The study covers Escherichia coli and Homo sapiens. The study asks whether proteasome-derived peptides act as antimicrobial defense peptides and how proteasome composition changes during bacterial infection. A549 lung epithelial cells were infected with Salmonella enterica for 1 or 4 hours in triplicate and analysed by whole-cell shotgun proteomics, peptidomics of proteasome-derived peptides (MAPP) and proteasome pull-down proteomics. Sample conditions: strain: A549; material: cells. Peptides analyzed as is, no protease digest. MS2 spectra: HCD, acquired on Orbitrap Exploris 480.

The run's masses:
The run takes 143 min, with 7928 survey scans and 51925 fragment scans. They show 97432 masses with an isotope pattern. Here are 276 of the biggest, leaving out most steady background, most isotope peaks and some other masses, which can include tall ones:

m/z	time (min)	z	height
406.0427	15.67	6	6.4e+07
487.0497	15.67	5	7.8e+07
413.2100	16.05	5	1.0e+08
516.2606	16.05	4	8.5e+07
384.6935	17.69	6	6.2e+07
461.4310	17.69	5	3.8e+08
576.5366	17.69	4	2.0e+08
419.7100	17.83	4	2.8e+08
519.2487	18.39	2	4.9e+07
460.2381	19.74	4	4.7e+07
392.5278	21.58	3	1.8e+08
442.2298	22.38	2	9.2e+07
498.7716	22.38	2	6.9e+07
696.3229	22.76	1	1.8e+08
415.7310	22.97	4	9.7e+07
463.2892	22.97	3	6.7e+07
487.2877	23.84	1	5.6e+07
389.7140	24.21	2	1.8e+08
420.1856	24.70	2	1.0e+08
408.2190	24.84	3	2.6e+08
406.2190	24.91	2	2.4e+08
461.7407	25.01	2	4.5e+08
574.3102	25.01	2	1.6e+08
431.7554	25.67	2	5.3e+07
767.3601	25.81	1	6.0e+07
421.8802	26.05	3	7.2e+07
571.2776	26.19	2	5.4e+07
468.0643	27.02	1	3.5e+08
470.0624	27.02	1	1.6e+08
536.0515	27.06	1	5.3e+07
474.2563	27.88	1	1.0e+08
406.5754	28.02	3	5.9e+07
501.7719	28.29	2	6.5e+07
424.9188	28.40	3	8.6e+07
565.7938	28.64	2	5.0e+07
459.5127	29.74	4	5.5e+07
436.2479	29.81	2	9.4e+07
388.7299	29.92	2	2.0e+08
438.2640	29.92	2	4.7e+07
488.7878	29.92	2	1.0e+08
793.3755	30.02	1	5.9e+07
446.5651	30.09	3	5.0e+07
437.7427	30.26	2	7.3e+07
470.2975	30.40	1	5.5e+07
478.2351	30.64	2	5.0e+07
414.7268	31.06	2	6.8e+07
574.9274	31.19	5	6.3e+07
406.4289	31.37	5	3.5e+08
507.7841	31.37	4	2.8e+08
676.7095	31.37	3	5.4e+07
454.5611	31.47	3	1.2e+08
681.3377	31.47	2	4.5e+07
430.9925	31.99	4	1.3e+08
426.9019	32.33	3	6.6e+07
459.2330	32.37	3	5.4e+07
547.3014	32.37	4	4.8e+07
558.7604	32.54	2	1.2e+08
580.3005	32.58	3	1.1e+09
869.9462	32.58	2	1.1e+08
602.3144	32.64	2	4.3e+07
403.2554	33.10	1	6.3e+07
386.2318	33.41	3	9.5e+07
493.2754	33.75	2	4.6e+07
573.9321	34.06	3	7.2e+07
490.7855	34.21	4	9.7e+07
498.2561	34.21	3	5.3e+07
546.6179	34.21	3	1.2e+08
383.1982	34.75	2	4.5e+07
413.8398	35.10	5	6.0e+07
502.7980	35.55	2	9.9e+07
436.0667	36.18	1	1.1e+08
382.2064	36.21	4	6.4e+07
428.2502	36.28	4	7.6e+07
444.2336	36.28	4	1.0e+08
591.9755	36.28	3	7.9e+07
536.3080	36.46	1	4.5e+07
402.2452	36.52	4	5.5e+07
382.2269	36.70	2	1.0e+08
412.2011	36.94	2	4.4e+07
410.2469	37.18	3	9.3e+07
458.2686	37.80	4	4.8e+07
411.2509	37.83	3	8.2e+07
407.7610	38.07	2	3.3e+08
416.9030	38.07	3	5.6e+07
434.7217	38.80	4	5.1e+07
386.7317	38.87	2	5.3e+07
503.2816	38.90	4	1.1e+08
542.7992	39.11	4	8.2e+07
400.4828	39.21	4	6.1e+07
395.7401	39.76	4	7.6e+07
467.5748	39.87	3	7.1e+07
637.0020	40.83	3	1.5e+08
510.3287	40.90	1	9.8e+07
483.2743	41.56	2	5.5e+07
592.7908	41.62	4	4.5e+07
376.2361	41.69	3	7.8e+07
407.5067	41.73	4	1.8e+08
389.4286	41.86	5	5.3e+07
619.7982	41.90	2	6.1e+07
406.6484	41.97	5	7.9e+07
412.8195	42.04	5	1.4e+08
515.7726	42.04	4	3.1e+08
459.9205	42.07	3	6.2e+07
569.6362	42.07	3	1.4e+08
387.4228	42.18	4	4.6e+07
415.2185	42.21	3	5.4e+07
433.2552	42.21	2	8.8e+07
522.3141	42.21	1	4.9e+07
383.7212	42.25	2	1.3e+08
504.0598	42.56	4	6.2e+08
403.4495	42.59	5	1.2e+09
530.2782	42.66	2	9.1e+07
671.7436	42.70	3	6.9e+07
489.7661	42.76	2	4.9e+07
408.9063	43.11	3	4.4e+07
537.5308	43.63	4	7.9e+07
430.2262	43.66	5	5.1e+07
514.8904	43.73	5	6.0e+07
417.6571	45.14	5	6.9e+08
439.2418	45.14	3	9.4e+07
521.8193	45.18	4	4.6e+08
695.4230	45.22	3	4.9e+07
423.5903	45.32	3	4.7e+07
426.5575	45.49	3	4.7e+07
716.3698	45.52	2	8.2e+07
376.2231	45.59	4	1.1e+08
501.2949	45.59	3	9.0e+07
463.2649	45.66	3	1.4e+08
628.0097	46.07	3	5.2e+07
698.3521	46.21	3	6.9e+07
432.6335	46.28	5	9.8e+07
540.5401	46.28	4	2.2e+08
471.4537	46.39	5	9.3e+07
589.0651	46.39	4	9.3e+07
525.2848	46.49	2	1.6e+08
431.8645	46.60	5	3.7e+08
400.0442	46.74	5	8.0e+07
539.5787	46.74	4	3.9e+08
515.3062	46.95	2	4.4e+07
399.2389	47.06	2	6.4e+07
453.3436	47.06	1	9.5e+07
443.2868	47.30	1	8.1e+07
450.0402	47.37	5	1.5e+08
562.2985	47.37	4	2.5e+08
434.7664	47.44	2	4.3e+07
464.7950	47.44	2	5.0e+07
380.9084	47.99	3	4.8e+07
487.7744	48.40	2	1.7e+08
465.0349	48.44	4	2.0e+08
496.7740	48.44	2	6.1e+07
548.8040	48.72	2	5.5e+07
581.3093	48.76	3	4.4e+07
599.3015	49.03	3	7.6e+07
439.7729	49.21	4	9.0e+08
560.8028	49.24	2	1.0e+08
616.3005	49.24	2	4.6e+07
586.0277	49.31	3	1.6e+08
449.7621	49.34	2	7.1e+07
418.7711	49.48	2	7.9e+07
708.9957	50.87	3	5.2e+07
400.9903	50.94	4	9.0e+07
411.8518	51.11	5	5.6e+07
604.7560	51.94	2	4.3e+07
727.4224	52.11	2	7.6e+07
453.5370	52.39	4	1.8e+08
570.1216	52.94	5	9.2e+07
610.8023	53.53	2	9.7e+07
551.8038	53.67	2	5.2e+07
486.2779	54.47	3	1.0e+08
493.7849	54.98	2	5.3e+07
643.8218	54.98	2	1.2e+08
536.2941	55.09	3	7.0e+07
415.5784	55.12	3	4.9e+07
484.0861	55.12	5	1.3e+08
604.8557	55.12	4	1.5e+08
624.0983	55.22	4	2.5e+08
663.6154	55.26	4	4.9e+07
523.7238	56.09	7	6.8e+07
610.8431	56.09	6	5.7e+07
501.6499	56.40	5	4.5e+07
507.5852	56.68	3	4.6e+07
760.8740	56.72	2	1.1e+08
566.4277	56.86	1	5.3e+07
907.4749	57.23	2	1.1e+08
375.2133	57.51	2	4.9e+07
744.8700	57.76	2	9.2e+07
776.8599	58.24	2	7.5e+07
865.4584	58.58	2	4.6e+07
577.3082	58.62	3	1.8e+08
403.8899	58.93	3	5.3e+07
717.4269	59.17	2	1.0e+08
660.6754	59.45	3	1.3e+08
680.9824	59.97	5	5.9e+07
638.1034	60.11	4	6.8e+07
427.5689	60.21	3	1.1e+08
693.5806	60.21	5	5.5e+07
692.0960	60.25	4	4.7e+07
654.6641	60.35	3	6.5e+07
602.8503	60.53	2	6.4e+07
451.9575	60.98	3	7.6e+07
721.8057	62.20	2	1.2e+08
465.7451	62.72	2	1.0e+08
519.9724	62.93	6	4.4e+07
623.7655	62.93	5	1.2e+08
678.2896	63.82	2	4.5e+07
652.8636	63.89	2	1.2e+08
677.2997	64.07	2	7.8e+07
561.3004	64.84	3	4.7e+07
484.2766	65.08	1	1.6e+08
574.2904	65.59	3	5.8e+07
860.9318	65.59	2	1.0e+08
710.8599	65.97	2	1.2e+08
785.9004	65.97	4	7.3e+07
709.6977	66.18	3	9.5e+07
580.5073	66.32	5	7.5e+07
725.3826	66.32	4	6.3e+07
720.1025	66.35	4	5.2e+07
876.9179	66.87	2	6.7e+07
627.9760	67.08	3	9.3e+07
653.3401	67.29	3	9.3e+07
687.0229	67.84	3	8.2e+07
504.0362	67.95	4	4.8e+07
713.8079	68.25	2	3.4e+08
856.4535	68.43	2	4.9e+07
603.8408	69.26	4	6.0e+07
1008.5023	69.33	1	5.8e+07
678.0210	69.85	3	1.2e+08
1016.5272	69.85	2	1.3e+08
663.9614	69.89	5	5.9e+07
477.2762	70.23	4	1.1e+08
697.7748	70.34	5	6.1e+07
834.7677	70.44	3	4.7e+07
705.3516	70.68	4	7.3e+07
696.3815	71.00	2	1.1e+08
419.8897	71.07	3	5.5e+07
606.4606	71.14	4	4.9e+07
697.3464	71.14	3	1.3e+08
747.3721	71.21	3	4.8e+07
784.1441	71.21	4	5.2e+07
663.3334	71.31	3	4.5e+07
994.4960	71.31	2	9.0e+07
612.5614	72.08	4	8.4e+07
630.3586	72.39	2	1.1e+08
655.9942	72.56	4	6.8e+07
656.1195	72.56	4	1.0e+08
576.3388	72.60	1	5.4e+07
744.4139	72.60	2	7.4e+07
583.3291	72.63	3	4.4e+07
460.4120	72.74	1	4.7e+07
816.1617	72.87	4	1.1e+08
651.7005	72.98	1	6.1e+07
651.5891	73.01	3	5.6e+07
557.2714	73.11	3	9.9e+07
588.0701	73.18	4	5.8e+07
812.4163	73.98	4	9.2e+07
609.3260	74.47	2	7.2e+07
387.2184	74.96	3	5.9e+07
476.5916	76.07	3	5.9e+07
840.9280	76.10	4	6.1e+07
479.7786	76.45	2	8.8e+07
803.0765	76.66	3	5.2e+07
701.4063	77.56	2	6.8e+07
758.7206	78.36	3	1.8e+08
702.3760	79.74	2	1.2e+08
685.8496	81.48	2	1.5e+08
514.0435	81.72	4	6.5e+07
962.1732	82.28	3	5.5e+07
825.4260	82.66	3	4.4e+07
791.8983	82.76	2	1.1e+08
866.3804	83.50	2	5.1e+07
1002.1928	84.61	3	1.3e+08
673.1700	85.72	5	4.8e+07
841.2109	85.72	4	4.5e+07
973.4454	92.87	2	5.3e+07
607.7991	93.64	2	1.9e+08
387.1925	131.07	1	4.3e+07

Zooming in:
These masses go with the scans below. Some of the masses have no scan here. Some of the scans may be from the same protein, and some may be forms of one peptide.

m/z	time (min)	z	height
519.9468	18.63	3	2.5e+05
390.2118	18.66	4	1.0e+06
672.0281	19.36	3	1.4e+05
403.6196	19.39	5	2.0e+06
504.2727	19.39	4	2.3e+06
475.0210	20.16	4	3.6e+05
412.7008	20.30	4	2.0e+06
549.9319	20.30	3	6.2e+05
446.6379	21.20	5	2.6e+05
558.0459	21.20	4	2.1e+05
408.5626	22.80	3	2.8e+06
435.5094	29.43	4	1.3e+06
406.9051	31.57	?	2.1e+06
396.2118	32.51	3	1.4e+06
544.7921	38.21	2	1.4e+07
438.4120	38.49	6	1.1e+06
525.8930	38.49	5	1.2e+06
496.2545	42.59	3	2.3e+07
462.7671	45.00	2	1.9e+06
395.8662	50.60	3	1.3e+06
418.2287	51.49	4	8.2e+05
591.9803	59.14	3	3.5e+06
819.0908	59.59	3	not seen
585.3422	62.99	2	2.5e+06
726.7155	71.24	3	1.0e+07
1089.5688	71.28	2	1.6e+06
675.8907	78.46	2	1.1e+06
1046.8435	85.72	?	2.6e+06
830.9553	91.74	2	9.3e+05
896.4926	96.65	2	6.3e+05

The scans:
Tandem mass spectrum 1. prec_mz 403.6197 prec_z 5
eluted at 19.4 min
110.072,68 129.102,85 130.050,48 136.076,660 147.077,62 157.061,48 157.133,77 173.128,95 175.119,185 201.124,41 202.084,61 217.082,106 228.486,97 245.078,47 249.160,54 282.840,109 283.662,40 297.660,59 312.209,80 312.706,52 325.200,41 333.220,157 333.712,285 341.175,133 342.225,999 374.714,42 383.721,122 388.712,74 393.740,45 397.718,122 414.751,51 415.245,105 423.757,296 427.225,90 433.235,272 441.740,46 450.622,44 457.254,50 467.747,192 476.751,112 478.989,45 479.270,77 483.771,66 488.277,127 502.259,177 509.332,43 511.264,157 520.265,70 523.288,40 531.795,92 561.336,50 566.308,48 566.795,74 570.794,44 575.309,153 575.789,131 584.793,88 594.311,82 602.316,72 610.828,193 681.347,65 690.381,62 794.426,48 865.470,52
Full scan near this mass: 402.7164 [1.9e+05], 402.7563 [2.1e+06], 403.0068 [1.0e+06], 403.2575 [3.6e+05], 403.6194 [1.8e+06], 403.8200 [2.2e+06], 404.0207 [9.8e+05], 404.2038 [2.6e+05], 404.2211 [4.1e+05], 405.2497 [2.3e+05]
Best candidate: SNVRHSLASSEYPVRRR
Estimated probability: 99%
Fragment assignments: 110.07 [H immonium], 136.08 [Y immonium], 173.13 [int. SL-28], 175.12 [y1], 201.12 [int. SL], 202.08 [b2], 217.08 [int. SE], 228.49 [y5(3+)], 282.84 [y6(3+)], 297.66 [b5(2+)], 333.71 [y5-17(2+)], 341.18 [b6(2+)], 342.23 [y5(2+)], 388.71 [b7-18(2+)], 397.72 [b7(2+)], 415.25 [y6-17(2+)], 423.76 [y6(2+)], 433.24 [b8(2+)], 457.25 [b4], 467.75 [b9-18(2+)], 476.75 [b9(2+)], 479.27 [y7-18(2+)], 488.28 [y7(2+)], 509.33 [int. PVRR], 511.26 [b10-18(2+)], 520.27 [b10(2+)], 531.80 [y8(2+)], 566.31 [y9-18(2+)], 566.80 [y9-17(2+)], 575.31 [y9(2+)], 575.79 [b11-18(2+)], 584.79 [b11(2+)], 594.31 [b5], 602.32 [y10-17(2+)], 610.83 [y10(2+)], 681.35 [b6], 794.43 [b7], 865.47 [b8]

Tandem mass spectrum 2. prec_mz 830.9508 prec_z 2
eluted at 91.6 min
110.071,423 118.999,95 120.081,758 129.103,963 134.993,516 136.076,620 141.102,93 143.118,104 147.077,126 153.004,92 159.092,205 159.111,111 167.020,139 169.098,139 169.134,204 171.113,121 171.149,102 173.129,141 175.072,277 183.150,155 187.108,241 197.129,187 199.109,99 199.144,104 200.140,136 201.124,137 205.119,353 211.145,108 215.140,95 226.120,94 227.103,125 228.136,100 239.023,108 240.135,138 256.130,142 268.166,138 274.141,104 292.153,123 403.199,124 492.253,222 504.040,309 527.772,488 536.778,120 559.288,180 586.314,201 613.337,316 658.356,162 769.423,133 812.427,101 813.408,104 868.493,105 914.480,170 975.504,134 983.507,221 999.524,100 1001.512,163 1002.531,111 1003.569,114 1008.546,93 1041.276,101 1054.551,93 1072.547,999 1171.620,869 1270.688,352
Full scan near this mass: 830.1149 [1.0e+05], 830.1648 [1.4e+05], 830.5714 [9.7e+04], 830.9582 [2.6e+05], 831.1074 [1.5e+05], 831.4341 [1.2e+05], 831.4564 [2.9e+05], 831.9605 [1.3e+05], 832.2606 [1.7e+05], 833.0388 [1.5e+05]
Best candidate: YPAAPLPGFSAVVVSSV
Estimated probability: 99%
Fragment assignments: 120.08 [F immonium], 136.08 [Y immonium], 187.11 [y2-18], 205.12 [y2], 240.14 [int. PAA], 268.17 [int. LPG], 274.14 [y3-18], 292.15 [y3], 403.20 [b4], 559.29 [int. PGFSAV], 613.34 [b6], 914.48 [b9], 983.51 [b10-18], 1001.51 [b10], 1072.55 [b11], 1171.62 [b12], 1270.69 [b13]

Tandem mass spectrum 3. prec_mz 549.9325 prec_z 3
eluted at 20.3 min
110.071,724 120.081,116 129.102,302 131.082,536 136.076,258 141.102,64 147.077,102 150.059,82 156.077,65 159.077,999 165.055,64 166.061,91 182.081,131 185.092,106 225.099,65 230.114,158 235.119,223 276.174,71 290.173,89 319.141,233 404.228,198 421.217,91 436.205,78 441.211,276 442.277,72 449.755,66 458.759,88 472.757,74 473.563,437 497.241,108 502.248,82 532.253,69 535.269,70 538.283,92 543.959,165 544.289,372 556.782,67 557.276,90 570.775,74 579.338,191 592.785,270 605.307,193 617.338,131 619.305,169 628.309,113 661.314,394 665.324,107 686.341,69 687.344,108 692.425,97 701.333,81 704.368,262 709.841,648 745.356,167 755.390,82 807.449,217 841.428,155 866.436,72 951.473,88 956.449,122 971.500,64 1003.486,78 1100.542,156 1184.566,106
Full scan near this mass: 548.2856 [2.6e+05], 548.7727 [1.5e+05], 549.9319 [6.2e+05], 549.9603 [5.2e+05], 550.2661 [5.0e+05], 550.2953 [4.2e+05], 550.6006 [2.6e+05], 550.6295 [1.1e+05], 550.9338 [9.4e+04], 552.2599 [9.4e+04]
Best candidate: SAAPHAMRHIQEHY
Estimated probability: 99%
Fragment assignments: 110.07 [H immonium], 131.08 [a2], 136.08 [Y immonium], 159.08 [b2], 182.08 [y1], 230.11 [b3], 235.12 [int. PH], 319.14 [y2], 473.56 [y11(3+)], 497.24 [y12(3+)], 592.79 [y9(2+)], 661.31 [y10(2+)], 665.32 [b12(2+)], 701.33 [y11-17(2+)], 709.84 [y11(2+)], 745.36 [y12(2+)], 1184.57 [y9]
Likely interfering peptide: RALTHIDHSLSRQN (3+), giving 442.28 [b4], 579.34 [b5], 617.34 [y5], 692.43 [b6], 704.37 [y6], 807.45 [b7], 841.43 [y7], 956.45 [y8]

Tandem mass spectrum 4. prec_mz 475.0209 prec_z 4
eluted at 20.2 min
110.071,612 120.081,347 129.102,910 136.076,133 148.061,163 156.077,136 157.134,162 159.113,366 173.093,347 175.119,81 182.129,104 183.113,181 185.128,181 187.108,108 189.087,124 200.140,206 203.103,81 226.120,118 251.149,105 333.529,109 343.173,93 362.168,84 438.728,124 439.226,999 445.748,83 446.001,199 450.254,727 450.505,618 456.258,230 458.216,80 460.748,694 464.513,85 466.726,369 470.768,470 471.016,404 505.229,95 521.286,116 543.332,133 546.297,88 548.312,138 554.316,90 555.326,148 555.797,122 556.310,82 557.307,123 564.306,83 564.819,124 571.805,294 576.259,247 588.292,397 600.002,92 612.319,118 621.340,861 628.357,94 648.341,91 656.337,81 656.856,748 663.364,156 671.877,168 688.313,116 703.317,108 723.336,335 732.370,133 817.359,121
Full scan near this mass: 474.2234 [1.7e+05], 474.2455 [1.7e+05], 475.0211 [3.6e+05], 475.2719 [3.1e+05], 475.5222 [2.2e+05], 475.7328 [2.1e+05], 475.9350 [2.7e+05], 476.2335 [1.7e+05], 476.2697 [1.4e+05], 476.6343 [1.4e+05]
Best candidate: ARDLVSKEGFRRARHV
Estimated probability: 99%
Fragment assignments: 110.07 [H immonium], 120.08 [F immonium], 333.53 [y8(3+)], 343.17 [b3], 439.23 [b4-17], 450.25 [b8(2+)], 456.26 [b4], 470.77 [p-17(4+)], 471.02 [p-17(4+) isotope], 548.31 [b14(3+)], 555.33 [b5], 555.80 [y9-17(2+)], 557.31 [y14(3+)], 564.31 [y9(2+)], 621.34 [b11-18(2+)], 628.36 [y10(2+)], 663.36 [y11-17(2+)], 671.88 [y11(2+)]

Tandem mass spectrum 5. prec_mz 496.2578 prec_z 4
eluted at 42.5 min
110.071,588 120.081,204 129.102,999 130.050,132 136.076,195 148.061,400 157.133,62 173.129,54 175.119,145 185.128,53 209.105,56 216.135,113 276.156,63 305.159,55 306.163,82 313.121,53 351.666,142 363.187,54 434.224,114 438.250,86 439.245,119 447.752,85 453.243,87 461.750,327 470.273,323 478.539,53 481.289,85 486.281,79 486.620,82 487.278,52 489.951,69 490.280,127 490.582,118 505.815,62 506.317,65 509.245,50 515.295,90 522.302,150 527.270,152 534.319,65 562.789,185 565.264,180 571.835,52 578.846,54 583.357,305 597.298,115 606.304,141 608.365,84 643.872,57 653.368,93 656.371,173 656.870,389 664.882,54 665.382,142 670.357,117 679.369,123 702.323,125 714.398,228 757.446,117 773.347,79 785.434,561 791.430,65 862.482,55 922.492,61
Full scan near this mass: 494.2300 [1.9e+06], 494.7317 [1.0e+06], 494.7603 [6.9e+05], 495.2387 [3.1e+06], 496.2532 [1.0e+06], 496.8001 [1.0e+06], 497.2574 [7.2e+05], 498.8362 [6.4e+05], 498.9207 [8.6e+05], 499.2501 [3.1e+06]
Best candidate: ASGANFEYIIAEKRGKNN
Estimated probability: 60%
Fragment assignments: 120.08 [F immonium], 136.08 [Y immonium], 515.30 [y9(2+)], 571.84 [y10(2+)], 653.37 [y11(2+)], 791.43 [y13(2+)]
Likely interfering peptide: RVVDLMAHMASKE (3+), giving 148.06 [y1], 276.16 [y2], 363.19 [y3], 434.22 [y4], 470.27 [b4], 565.26 [y5], 583.36 [b5], 702.32 [y6], 714.40 [b6], 785.43 [b7], 922.49 [b8]

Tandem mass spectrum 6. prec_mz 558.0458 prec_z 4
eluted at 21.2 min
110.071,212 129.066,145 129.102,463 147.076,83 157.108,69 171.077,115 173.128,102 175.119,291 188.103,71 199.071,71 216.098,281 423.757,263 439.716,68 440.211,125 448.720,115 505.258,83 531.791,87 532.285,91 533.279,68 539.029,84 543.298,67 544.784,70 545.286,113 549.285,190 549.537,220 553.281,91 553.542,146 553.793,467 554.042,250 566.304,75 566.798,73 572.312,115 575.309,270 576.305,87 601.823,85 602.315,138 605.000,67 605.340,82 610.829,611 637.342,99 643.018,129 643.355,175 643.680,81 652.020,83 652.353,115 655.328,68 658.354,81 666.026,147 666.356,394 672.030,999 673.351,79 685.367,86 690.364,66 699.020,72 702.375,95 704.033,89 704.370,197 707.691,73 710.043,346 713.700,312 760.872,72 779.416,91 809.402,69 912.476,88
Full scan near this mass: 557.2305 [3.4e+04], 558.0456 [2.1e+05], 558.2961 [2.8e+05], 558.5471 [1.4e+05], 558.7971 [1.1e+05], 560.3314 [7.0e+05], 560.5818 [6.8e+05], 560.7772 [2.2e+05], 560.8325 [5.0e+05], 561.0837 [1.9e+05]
Compared with scan 1, this peptide measures about 215.09 Da heavier. The peaks in common include that scan's y1, y6(2+), y8(2+), y9(2+) and y10(2+). Moved by the same mass, divided by the ion's charge: scan 1's b5 to 809.40 (b7 here), b6(2+) to 448.72 (b8(2+) here), b7(2+) to 505.26 (b9(2+) here).
Best candidate: TNSNVRHSLASSEYPVRRR
Estimated probability: 99%
Fragment assignments: 110.07 [H immonium], 157.11 [y1-18], 175.12 [y1], 188.10 [a2], 199.07 [b2-17], 216.10 [b2], 423.76 [y6(2+)], 439.72 [b8-18(2+)], 440.21 [b8-17(2+)], 448.72 [b8(2+)], 505.26 [b9(2+)], 531.79 [y8(2+)], 553.54 [p-18(4+)], 553.79 [p-17(4+)], 554.04 [p-17(4+) isotope], 566.30 [y9-18(2+)], 566.80 [y9-17(2+)], 575.31 [y9(2+)], 601.82 [y10-18(2+)], 602.32 [y10-17(2+)], 605.00 [y15(3+)], 605.34 [y15(3+) isotope], 610.83 [y10(2+)], 643.02 [y16(3+)], 643.36 [y16(3+) isotope], 672.03 [y17(3+)], 702.38 [y12-17(2+)], 710.04 [y18(3+)], 779.42 [y13(2+)], 809.40 [b7]

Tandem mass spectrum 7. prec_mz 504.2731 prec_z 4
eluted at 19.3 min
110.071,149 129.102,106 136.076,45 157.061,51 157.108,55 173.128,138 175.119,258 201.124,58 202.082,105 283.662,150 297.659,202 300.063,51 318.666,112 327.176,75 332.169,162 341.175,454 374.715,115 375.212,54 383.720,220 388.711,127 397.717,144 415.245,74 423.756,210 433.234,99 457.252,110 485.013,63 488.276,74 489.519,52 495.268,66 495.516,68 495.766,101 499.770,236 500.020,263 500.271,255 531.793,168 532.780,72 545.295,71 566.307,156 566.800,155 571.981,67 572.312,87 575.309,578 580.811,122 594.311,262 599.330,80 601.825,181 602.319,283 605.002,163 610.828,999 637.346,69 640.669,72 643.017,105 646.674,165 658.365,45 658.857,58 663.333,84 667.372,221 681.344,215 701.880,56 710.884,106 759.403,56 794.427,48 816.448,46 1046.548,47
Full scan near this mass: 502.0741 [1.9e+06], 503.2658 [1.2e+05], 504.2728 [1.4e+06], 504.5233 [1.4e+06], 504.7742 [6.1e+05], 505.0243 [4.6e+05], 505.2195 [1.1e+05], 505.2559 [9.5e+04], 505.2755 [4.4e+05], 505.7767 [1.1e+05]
Same neutral mass as scan 1, in a different charge state and at about the same time. Shared peaks include that scan's b7(2+), b8(2+), y1, y6(2+), y7(2+), y8(2+), y9(2+) and y10(2+).
Best candidate: SNVRHSLASSEYPVRRR
Estimated probability: 99%
Fragment assignments: 110.07 [H immonium], 136.08 [Y immonium], 157.11 [y1-18], 173.13 [int. SL-28], 175.12 [y1], 201.12 [int. SL], 202.08 [b2], 297.66 [b5(2+)], 332.17 [b6-18(2+)], 341.18 [b6(2+)], 388.71 [b7-18(2+)], 397.72 [b7(2+)], 415.25 [y6-17(2+)], 423.76 [y6(2+)], 433.23 [b8(2+)], 457.25 [b4], 488.28 [y7(2+)], 499.77 [p-18(4+)], 500.02 [p-17(4+)], 500.27 [p-17(4+) isotope], 531.79 [y8(2+)], 566.31 [y9-18(2+)], 566.80 [y9-17(2+)], 571.98 [y14(3+)], 572.31 [y14(3+) isotope], 575.31 [y9(2+)], 594.31 [b5], 601.83 [y10-18(2+)], 602.32 [y10-17(2+)], 605.00 [y15(3+)], 610.83 [y10(2+)], 643.02 [y16(3+)], 658.37 [y11-18(2+)], 658.86 [y11-17(2+)], 663.33 [b6-18], 667.37 [y11(2+)], 681.34 [b6], 701.88 [y12-18(2+)], 710.88 [y12(2+)], 794.43 [b7]

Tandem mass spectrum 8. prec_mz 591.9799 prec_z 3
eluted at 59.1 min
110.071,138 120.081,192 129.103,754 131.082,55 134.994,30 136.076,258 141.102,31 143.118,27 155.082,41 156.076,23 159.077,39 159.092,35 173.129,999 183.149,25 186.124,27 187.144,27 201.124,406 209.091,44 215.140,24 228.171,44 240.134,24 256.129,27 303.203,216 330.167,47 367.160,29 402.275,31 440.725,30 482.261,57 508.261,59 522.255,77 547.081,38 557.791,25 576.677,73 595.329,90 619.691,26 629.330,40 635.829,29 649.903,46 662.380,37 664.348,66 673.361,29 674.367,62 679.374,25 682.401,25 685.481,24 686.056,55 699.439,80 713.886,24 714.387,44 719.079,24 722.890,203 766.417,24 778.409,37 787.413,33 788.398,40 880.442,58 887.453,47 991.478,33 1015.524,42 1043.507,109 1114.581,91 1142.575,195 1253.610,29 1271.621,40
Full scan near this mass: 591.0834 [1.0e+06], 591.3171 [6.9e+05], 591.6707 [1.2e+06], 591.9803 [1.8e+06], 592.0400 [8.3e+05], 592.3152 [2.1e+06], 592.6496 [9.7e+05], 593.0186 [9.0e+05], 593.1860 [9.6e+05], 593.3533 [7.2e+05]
Best candidate: SLEPGTPRWANYVKGV
Estimated probability: 90%
Fragment assignments: 131.08 [int. GT-28], 136.08 [Y immonium], 155.08 [int. PG], 159.08 [int. GT], 159.09 [W immonium], 173.13 [a2], 186.12 [int. KG], 201.12 [b2], 228.17 [int. VK], 256.13 [int. PGT], 303.20 [y3], 330.17 [b3], 402.28 [y4], 482.26 [y13(3+)], 595.33 [y10(2+)], 674.37 [y12(2+)], 679.37 [y6], 713.89 [y13-18(2+)], 722.89 [y13(2+)], 778.41 [y14-18(2+)], 787.41 [y14(2+)]

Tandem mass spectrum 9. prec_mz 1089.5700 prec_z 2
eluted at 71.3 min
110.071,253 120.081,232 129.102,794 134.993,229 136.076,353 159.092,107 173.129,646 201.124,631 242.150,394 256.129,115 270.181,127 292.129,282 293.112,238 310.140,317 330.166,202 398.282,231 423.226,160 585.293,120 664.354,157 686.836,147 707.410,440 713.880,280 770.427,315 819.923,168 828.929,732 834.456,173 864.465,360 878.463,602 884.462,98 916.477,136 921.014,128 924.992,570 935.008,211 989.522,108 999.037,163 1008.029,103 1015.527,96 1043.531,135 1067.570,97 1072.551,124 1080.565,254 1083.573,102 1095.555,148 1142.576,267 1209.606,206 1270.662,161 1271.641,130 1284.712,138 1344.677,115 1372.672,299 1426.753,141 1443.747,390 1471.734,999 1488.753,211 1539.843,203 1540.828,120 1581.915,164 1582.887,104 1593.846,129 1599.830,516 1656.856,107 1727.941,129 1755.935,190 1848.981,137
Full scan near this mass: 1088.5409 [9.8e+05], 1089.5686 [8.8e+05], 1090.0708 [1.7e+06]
Compared with scan 8, this peptide measures about 404.21 Da heavier. Recurring here: that scan's b2 and b3. Moved by the same mass, divided by the ion's charge: scan 8's y3 to 707.41 (y6 here), y6 to 1083.57 (y9 here), y13(2+) to 924.99 (y16(2+) here), y14(2+) to 989.52 (y17(2+) here).
Best candidate: SLEPGTPRWANYVKGVIQY
Estimated probability: 99%
Fragment assignments: 136.08 [Y immonium], 159.09 [W immonium], 173.13 [a2], 201.12 [b2], 242.15 [int. IQ], 256.13 [int. PGT], 270.18 [int. GVI], 292.13 [y2-18], 293.11 [y2-17], 310.14 [y2], 330.17 [b3], 423.23 [y3], 585.29 [b6], 686.84 [b12(2+)], 707.41 [y6], 819.92 [b15-18(2+)], 828.93 [b15(2+)], 878.46 [b16(2+)], 916.48 [y16-17(2+)], 924.99 [y16(2+)], 935.01 [b17(2+)], 989.52 [y17(2+)], 999.04 [b18(2+)], 1067.57 [a10], 1080.57 [p-18(2+)], 1083.57 [y9], 1095.56 [b10], 1209.61 [b11], 1344.68 [a12], 1372.67 [b12], 1443.75 [a13], 1471.73 [b13], 1593.85 [y13], 1599.83 [b14], 1656.86 [b15], 1755.94 [b16], 1848.98 [y16]

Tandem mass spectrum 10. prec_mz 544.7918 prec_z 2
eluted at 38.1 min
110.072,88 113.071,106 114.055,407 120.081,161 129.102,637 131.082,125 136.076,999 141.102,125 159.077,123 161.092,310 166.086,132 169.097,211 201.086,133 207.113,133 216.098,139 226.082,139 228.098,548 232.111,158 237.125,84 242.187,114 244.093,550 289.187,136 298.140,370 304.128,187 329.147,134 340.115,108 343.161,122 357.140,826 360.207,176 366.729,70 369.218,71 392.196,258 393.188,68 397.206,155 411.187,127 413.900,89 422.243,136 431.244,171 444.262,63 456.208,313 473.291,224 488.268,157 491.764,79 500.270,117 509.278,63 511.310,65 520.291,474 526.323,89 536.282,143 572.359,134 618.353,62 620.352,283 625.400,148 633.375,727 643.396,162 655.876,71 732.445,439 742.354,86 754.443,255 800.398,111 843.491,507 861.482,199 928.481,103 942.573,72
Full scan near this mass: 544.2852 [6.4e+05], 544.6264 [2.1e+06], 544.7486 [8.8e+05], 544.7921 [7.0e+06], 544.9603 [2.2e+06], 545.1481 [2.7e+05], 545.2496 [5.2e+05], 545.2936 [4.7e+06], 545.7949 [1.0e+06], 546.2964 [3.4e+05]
Best candidate: none found

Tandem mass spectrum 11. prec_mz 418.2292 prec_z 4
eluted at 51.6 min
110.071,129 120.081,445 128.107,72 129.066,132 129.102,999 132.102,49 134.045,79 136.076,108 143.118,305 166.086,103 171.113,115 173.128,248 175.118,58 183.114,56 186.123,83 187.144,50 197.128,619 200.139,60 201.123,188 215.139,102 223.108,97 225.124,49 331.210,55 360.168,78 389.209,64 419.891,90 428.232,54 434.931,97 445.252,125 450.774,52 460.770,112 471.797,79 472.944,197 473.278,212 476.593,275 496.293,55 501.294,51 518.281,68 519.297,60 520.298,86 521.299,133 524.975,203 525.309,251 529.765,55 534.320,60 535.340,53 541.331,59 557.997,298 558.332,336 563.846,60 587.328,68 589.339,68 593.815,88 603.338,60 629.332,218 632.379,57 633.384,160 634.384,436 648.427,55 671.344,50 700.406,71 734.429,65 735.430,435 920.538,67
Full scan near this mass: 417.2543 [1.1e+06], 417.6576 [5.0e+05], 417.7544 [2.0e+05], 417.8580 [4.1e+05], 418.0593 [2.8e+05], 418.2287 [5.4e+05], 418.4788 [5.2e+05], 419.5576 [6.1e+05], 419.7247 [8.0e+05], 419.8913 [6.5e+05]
Best candidate: EIGLAKDDQLKVHGF
Estimated probability: 99%
Fragment assignments: 110.07 [H immonium], 120.08 [F immonium], 166.09 [y1], 215.14 [a2], 223.11 [y2], 225.12 [b2-18], 360.17 [y3], 419.89 [y11(3+)], 476.59 [y13(3+)], 529.77 [y9(2+)], 587.33 [y5], 593.82 [y10(2+)], 629.33 [y11(2+)]

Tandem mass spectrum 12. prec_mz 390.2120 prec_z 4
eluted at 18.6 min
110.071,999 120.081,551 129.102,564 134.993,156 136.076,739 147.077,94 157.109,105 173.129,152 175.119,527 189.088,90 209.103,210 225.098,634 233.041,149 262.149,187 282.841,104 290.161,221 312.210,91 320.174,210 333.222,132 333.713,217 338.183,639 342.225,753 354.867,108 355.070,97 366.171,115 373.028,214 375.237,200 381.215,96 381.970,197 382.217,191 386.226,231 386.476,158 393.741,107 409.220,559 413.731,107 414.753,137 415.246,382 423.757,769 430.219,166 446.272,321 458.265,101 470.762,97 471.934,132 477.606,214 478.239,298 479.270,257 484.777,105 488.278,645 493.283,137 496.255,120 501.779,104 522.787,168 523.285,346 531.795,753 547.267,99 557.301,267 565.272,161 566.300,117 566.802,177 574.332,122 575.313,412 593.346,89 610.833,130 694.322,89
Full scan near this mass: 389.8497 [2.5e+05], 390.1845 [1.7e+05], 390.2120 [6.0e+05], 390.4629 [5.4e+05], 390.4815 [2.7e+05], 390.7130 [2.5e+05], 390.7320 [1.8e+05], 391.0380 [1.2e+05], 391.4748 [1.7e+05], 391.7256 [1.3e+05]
Relative to scan 1, the neutral mass is about 456.24 Da lighter. The peaks in common include scan 1's y1, y5(2+), y6(2+), y6(3+), y7(2+), y8(2+), y9(2+) and y10(2+). Moved by the same mass: scan 1's b6 to 225.10 (b2 here), b7 to 338.18 (b3 here), b8 to 409.22 (b4 here).
Best candidate: HSLASSEYPVRRR
Estimated probability: 99%
Fragment assignments: 110.07 [H immonium], 136.08 [Y immonium], 157.11 [y1-18], 175.12 [y1], 225.10 [b2], 282.84 [y6(3+)], 320.17 [b3-18], 333.71 [y5-17(2+)], 338.18 [b3], 342.23 [y5(2+)], 354.87 [y8(3+)], 409.22 [b4], 415.25 [y6-17(2+)], 423.76 [y6(2+)], 478.24 [b5-18], 479.27 [y7-18(2+)], 488.28 [y7(2+)], 496.26 [b5], 522.79 [y8-18(2+)], 523.29 [y8-17(2+)], 531.80 [y8(2+)], 565.27 [b6-18], 566.30 [y9-18(2+)], 566.80 [y9-17(2+)], 575.31 [y9(2+)], 610.83 [y10(2+)], 694.32 [b7-18]

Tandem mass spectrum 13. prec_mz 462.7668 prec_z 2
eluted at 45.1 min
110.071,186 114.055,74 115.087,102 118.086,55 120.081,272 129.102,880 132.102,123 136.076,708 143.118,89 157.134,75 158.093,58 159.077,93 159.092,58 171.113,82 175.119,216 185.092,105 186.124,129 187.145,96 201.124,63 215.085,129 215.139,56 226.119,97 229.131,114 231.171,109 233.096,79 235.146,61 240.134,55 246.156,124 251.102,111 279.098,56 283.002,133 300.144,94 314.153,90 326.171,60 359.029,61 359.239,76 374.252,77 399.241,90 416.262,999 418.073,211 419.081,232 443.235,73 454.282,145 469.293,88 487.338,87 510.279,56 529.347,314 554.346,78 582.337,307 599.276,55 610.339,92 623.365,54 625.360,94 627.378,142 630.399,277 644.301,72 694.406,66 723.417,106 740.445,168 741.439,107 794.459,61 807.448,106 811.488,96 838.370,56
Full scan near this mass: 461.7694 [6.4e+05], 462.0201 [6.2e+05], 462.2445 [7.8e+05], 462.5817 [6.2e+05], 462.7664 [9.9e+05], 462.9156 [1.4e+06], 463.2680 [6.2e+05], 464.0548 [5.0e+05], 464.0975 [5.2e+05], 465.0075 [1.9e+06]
Best candidate: [Acetyl]-AALRQPQV
Estimated probability: 90%
Fragment assignments: 114.06 [b1], 118.09 [y1], 185.09 [b2], 326.17 [y3-17], 454.28 [b4], 554.35 [a5], 582.34 [b5], 610.34 [y5-17], 723.42 [y6-17], 740.45 [y6], 794.46 [y7-17], 807.45 [b7], 811.49 [y7]

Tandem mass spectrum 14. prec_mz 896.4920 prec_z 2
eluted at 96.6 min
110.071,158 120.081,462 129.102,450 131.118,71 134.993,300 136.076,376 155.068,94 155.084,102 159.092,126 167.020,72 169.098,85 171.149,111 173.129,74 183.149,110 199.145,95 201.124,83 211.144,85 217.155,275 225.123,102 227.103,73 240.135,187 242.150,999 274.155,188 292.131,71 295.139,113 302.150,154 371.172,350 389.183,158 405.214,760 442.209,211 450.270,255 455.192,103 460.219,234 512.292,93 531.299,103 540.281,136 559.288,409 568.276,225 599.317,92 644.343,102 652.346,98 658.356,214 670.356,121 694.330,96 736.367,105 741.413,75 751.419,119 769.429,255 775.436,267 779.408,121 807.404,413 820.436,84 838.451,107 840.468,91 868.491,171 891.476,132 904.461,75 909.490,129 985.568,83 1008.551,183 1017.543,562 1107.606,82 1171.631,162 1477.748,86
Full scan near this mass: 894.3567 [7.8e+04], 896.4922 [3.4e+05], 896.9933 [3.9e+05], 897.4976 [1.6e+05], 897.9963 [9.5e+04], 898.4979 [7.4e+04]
Best candidate: IQYYPAAPLPGFSAVVV
Estimated probability: 98%
Fragment assignments: 120.08 [F immonium], 136.08 [Y immonium], 169.10 [int. PA], 183.15 [int. PL-28], 199.15 [y2-18], 211.14 [int. PL], 217.16 [y2], 225.12 [b2-17], 240.14 [int. PAA], 242.15 [b2], 292.13 [int. QY], 302.15 [int. PGF], 389.18 [int. PGFS], 405.21 [b3], 450.27 [int. PAAPL], 455.19 [int. QYY], 460.22 [int. PGFSA], 540.28 [a4], 559.29 [int. PGFSAV], 568.28 [b4], 599.32 [int. PLPGFS], 736.37 [b6], 775.44 [y8], 779.41 [a7], 807.40 [b7], 904.46 [b8], 985.57 [y10], 1017.54 [b9]

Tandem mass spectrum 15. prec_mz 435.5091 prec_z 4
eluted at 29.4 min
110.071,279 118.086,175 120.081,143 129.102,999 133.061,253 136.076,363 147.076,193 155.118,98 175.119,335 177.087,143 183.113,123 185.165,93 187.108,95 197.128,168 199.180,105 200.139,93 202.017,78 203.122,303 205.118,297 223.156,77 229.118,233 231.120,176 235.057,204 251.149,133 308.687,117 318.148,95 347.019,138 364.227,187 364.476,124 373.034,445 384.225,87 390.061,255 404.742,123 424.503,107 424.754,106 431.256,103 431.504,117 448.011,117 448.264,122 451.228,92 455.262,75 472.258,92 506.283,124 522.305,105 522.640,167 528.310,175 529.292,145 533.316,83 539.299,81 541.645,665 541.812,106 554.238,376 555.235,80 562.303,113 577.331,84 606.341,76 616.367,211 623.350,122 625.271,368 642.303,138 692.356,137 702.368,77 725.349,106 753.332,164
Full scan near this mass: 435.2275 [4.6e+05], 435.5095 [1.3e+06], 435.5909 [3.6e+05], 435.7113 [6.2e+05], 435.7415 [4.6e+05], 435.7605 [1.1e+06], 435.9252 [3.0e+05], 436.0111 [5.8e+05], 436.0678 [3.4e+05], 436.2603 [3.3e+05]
Best candidate: VGEIRRTAQAAAALRR
Estimated probability: 90%
Fragment assignments: 129.10 [a2], 175.12 [y1], 364.23 [y13(4+)], 364.48 [y13(4+) isotope], 431.26 [p-17(4+)], 431.50 [p-17(4+) isotope], 506.28 [b9(2+)], 522.31 [b15(3+)], 522.64 [b15(3+) isotope], 528.31 [y14(3+)], 541.81 [b10(2+)], 577.33 [b11(2+)]

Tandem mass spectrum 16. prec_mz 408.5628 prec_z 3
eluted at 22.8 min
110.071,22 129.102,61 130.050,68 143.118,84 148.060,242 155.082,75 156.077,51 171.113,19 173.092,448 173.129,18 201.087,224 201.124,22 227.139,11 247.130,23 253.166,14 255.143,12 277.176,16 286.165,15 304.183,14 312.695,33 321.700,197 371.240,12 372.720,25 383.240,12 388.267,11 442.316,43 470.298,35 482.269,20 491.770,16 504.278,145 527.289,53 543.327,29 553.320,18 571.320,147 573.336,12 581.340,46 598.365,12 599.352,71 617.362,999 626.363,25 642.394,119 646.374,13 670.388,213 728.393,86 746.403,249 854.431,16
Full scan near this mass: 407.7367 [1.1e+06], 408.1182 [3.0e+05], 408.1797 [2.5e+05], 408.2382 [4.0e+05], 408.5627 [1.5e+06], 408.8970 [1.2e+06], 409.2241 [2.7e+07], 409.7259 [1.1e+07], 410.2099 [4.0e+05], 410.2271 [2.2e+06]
Best candidate: GLAKDDQLKVH
Estimated probability: 90%
Fragment assignments: 110.07 [H immonium], 143.12 [a2], 156.08 [y1], 171.11 [b2], 255.14 [y2], 304.18 [y5-17(2+)], 312.70 [y5(2+)], 383.24 [y3], 491.77 [y8(2+)], 527.29 [y9(2+)], 854.43 [y7]

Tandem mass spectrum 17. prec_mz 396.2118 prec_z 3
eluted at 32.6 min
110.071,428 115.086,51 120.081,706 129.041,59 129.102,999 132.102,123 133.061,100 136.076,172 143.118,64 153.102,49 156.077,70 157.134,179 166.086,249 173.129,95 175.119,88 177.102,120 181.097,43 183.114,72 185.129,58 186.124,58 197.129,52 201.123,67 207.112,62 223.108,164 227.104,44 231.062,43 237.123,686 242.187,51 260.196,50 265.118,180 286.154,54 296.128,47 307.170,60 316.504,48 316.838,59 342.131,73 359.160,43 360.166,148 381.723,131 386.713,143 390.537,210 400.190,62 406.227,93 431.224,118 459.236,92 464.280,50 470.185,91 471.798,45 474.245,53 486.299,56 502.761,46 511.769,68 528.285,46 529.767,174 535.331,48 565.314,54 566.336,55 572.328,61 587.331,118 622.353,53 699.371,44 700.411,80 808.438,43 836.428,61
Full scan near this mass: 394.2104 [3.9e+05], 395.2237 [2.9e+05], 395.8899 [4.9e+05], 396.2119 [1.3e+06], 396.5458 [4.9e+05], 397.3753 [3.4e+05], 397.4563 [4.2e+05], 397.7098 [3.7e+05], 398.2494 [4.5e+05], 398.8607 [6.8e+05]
Against scan 11, the neutral mass is about 483.27 Da lighter. The peaks in common include scan 11's y1, y2, y3, y5 and y9(2+).
Best candidate: KDDQLKVHGF
Estimated probability: 99%
Fragment assignments: 110.07 [H immonium], 120.08 [F immonium], 166.09 [y1], 223.11 [y2], 227.10 [b2-17], 342.13 [b3-17], 359.16 [b3], 360.17 [y3], 390.54 [p-17(3+)], 406.23 [y7-17(2+)], 459.24 [y4], 470.19 [b4-17], 502.76 [b9-17(2+)], 529.77 [y9(2+)], 587.33 [y5], 700.41 [y6]

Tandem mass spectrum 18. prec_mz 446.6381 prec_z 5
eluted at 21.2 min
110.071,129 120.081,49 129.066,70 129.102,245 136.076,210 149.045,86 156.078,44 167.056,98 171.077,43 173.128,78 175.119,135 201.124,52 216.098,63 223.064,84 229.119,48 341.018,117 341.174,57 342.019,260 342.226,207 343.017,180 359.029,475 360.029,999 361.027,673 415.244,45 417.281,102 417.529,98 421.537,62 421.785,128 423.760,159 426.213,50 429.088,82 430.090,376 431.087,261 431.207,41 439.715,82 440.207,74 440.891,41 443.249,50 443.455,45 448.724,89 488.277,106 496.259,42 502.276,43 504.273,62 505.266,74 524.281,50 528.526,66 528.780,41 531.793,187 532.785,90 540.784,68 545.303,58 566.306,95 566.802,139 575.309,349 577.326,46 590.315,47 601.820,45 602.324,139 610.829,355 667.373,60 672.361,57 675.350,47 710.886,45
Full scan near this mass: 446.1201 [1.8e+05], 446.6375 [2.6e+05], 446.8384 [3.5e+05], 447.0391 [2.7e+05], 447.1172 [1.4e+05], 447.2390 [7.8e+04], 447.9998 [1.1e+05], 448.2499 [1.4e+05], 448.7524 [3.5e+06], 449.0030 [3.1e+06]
The same neutral mass as scan 6, at another charge and at about the same time. Recurring here: that scan's b2, b8(2+), b9(2+), y1, y6(2+), y8(2+), y9(2+) and y10(2+).
Best candidate: TNSNVRHSLASSEYPVRRR
Estimated probability: 99%
Fragment assignments: 110.07 [H immonium], 136.08 [Y immonium], 175.12 [y1], 216.10 [b2], 342.23 [y5(2+)], 415.24 [y6-17(2+)], 423.76 [y6(2+)], 439.72 [b8-18(2+)], 440.21 [b8-17(2+)], 448.72 [b8(2+)], 488.28 [y7(2+)], 496.26 [b9-18(2+)], 505.27 [b9(2+)], 531.79 [y8(2+)], 540.78 [b10(2+)], 566.31 [y9-18(2+)], 566.80 [y9-17(2+)], 575.31 [y9(2+)], 601.82 [y10-18(2+)], 602.32 [y10-17(2+)], 610.83 [y10(2+)], 667.37 [y11(2+)], 710.89 [y12(2+)]

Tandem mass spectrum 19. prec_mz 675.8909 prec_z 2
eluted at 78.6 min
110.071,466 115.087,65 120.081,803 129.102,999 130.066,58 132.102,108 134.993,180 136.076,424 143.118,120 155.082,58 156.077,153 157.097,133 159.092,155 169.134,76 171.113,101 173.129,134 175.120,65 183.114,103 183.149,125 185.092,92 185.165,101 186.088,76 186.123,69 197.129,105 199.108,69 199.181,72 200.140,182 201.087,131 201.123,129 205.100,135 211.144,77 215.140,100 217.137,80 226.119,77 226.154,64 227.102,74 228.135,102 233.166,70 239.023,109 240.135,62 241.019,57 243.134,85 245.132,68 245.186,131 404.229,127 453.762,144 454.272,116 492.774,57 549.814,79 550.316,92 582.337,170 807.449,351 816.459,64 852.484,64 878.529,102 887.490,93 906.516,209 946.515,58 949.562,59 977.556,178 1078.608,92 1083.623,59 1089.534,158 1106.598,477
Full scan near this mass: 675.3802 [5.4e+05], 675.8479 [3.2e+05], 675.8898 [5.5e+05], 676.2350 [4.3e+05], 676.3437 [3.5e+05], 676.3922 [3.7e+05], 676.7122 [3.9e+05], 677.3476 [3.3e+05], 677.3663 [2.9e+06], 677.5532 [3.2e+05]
Against scan 13, the neutral mass is about 426.25 Da heavier. Shared peaks include scan 13's b2, b5 and b7.
Best candidate: [Acetyl]-AALRQPQVAELL
Estimated probability: 99%
Fragment assignments: 132.10 [y1], 157.10 [a2], 185.09 [b2], 245.19 [y2], 404.23 [b7(2+)], 453.76 [b8(2+)], 582.34 [b5], 807.45 [b7], 906.52 [b8], 949.56 [a9], 977.56 [b9], 1078.61 [a10], 1106.60 [b10]

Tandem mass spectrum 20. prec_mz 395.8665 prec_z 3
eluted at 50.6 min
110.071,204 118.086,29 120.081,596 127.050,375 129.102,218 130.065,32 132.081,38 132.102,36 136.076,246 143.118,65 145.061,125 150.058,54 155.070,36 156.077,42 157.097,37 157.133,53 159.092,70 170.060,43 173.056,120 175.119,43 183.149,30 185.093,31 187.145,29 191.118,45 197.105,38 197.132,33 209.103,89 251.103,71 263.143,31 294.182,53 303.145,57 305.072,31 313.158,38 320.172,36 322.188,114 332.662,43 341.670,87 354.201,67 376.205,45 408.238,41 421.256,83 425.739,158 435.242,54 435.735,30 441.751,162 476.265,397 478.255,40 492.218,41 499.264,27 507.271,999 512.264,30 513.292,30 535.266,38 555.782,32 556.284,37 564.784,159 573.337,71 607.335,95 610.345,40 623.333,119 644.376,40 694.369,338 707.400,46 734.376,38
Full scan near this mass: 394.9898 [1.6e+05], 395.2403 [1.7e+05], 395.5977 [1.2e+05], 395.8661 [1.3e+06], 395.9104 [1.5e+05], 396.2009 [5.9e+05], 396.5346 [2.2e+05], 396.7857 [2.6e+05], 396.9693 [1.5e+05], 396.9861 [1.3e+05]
Best candidate: GDYRAFGRLM
Estimated probability: 99%
Fragment assignments: 120.08 [F immonium], 136.08 [Y immonium], 145.06 [a2], 150.06 [y1], 173.06 [b2], 263.14 [y2], 320.17 [int. YR], 425.74 [y7(2+)], 476.27 [y4], 492.22 [b4], 507.27 [y8(2+)], 555.78 [y9-18(2+)], 556.28 [y9-18(2+) isotope], 564.78 [y9(2+)], 623.33 [y5], 694.37 [y6]

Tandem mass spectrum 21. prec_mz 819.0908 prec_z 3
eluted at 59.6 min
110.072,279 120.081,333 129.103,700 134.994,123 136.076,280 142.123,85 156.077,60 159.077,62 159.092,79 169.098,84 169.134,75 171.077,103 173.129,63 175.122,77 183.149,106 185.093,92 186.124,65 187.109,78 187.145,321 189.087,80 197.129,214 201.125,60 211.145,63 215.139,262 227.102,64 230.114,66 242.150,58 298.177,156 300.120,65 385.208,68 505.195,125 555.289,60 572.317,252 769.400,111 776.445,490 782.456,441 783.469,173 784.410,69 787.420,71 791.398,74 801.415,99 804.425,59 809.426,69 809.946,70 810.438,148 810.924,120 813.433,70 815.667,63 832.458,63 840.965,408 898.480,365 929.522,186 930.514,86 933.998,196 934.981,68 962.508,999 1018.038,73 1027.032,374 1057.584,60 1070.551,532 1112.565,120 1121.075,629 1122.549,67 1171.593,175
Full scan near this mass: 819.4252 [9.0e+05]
Best candidate: LTTSEGADEPQRLQFPLPTAQR
Estimated probability: 99%
Fragment assignments: 120.08 [F immonium], 171.08 [int. TS-18], 175.12 [y1], 183.15 [int. PL-28], 187.15 [a2], 189.09 [int. TS], 197.13 [b2-18], 211.15 [int. PL], 215.14 [b2], 227.10 [int. EP], 242.15 [int. LQ], 298.18 [b3-18], 385.21 [b4-18], 555.29 [y5-17], 572.32 [y5], 776.45 [y13(2+)], 782.46 [y7], 832.46 [y14-17(2+)], 840.97 [y14(2+)], 898.48 [y15(2+)], 929.52 [y8], 934.00 [y16(2+)], 962.51 [y17(2+)], 1027.03 [y18(2+)], 1057.58 [y9], 1070.55 [y19(2+)], 1112.57 [y20-17(2+)], 1121.08 [y20(2+)], 1171.59 [y21(2+)]

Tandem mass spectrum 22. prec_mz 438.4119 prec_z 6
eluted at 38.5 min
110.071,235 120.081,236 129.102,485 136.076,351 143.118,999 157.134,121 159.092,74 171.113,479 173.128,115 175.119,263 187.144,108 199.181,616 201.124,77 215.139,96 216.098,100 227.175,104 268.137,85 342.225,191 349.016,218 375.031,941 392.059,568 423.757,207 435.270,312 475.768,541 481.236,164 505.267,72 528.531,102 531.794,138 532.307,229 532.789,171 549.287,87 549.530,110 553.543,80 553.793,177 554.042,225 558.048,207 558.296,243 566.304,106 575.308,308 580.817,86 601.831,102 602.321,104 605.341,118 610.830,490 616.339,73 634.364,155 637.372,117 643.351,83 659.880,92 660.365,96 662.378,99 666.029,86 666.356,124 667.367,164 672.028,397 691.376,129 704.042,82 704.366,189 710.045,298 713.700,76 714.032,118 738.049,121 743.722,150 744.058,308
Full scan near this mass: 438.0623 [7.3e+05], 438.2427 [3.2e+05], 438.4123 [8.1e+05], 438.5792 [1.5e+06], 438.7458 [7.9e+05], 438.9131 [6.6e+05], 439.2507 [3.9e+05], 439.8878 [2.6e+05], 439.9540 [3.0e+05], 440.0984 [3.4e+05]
Relative to scan 18, the neutral mass is about 396.27 Da heavier. Recurring here: that scan's y1, y5(2+), y6(2+), y8(2+), y9(2+), y10(2+) and y11(2+).
Best candidate: AVLITNSNVRHSLASSEYPVRRR
Estimated probability: 99%
Fragment assignments: 110.07 [H immonium], 136.08 [Y immonium], 143.12 [a2], 171.11 [b2], 175.12 [y1], 342.23 [y5(2+)], 423.76 [y6(2+)], 531.79 [y8(2+)], 566.30 [y9-18(2+)], 575.31 [y9(2+)], 601.83 [y10-18(2+)], 602.32 [y10-17(2+)], 610.83 [y10(2+)], 667.37 [y11(2+)], 672.03 [y17(3+)], 710.05 [y18(3+)], 743.72 [y19(3+)], 744.06 [y19(3+) isotope]

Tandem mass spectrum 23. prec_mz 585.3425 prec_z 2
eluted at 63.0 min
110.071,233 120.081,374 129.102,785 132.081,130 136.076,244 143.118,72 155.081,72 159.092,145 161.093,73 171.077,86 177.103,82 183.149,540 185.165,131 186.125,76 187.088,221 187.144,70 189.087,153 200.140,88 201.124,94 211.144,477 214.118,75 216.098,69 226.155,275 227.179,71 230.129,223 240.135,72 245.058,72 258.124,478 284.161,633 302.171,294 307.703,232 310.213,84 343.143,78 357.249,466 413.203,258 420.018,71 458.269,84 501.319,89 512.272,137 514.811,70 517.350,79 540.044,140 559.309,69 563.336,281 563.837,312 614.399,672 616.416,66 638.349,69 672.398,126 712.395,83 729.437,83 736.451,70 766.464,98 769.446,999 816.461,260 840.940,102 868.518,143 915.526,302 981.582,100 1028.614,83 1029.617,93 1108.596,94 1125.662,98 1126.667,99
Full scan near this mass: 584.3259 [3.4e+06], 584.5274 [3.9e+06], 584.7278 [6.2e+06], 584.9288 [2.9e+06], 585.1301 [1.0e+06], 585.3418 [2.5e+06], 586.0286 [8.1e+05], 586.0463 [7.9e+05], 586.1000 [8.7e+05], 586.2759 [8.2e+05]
Best candidate: TSLVPLSDPKL
Estimated probability: 99%
Fragment assignments: 161.09 [a2], 171.08 [b2-18], 189.09 [b2], 284.16 [b3-18], 302.17 [b3], 310.21 [int. LVP], 357.25 [y3], 413.20 [int. PLSD], 559.31 [y5], 638.35 [int. PLSDPK], 672.40 [y6], 769.45 [y7], 868.52 [y8]

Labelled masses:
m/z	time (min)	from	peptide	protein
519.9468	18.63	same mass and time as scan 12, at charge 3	HSLASSEYPVRRR	GALK1
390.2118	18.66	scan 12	HSLASSEYPVRRR	GALK1
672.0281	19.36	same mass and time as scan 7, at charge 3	SNVRHSLASSEYPVRRR	GALK1
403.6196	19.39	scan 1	SNVRHSLASSEYPVRRR	GALK1
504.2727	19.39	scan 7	SNVRHSLASSEYPVRRR	GALK1
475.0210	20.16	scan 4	ARDLVSKEGFRRARHV	GALK1
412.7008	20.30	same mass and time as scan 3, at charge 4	SAAPHAMRHIQEHY	GALK1
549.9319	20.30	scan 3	SAAPHAMRHIQEHY	GALK1
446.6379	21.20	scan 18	TNSNVRHSLASSEYPVRRR	GALK1
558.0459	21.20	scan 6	TNSNVRHSLASSEYPVRRR	GALK1
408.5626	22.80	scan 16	GLAKDDQLKVH	EIF1
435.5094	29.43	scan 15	VGEIRRTAQAAAALRR	GALK1
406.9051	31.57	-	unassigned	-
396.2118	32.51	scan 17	KDDQLKVHGF	EIF1
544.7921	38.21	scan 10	unassigned	-
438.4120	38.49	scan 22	AVLITNSNVRHSLASSEYPVRRR	GALK1
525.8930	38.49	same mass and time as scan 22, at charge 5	AVLITNSNVRHSLASSEYPVRRR	GALK1
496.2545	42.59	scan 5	ASGANFEYIIAEKRGKNN (uncertain)	ECHS1, if the peptide is right
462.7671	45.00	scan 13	[Acetyl]-AALRQPQV	GALK1
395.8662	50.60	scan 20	GDYRAFGRLM	GALK1
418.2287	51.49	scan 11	EIGLAKDDQLKVHGF	EIF1
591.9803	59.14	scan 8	SLEPGTPRWANYVKGV	GALK1
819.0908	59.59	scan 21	LTTSEGADEPQRLQFPLPTAQR	GALK1
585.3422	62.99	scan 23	TSLVPLSDPKL	GALK1
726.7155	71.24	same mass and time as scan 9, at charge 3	SLEPGTPRWANYVKGVIQY	GALK1
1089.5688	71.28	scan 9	SLEPGTPRWANYVKGVIQY	GALK1
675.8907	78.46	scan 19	[Acetyl]-AALRQPQVAELL	GALK1
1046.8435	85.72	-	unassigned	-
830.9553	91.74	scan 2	YPAAPLPGFSAVVVSSV	GALK1
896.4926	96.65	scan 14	IQYYPAAPLPGFSAVVV	GALK1

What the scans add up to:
- Scans 1, 2, 3, 4, 6, 7, 8, 9, 12, 13, 14, 15, 18, 19, 20, 21, 22 and 23: 16 peptides of Galactokinase (GALK1, P51570). These scans cover residues 2-13, 76-133, 208-241, 266-307 and 359-372 of its 392 residues.
- Scans 11, 16 and 17: 3 peptides of Eukaryotic translation initiation factor 1 (EIF1, P41567). These scans cover residues 99-113 of its 113 residues.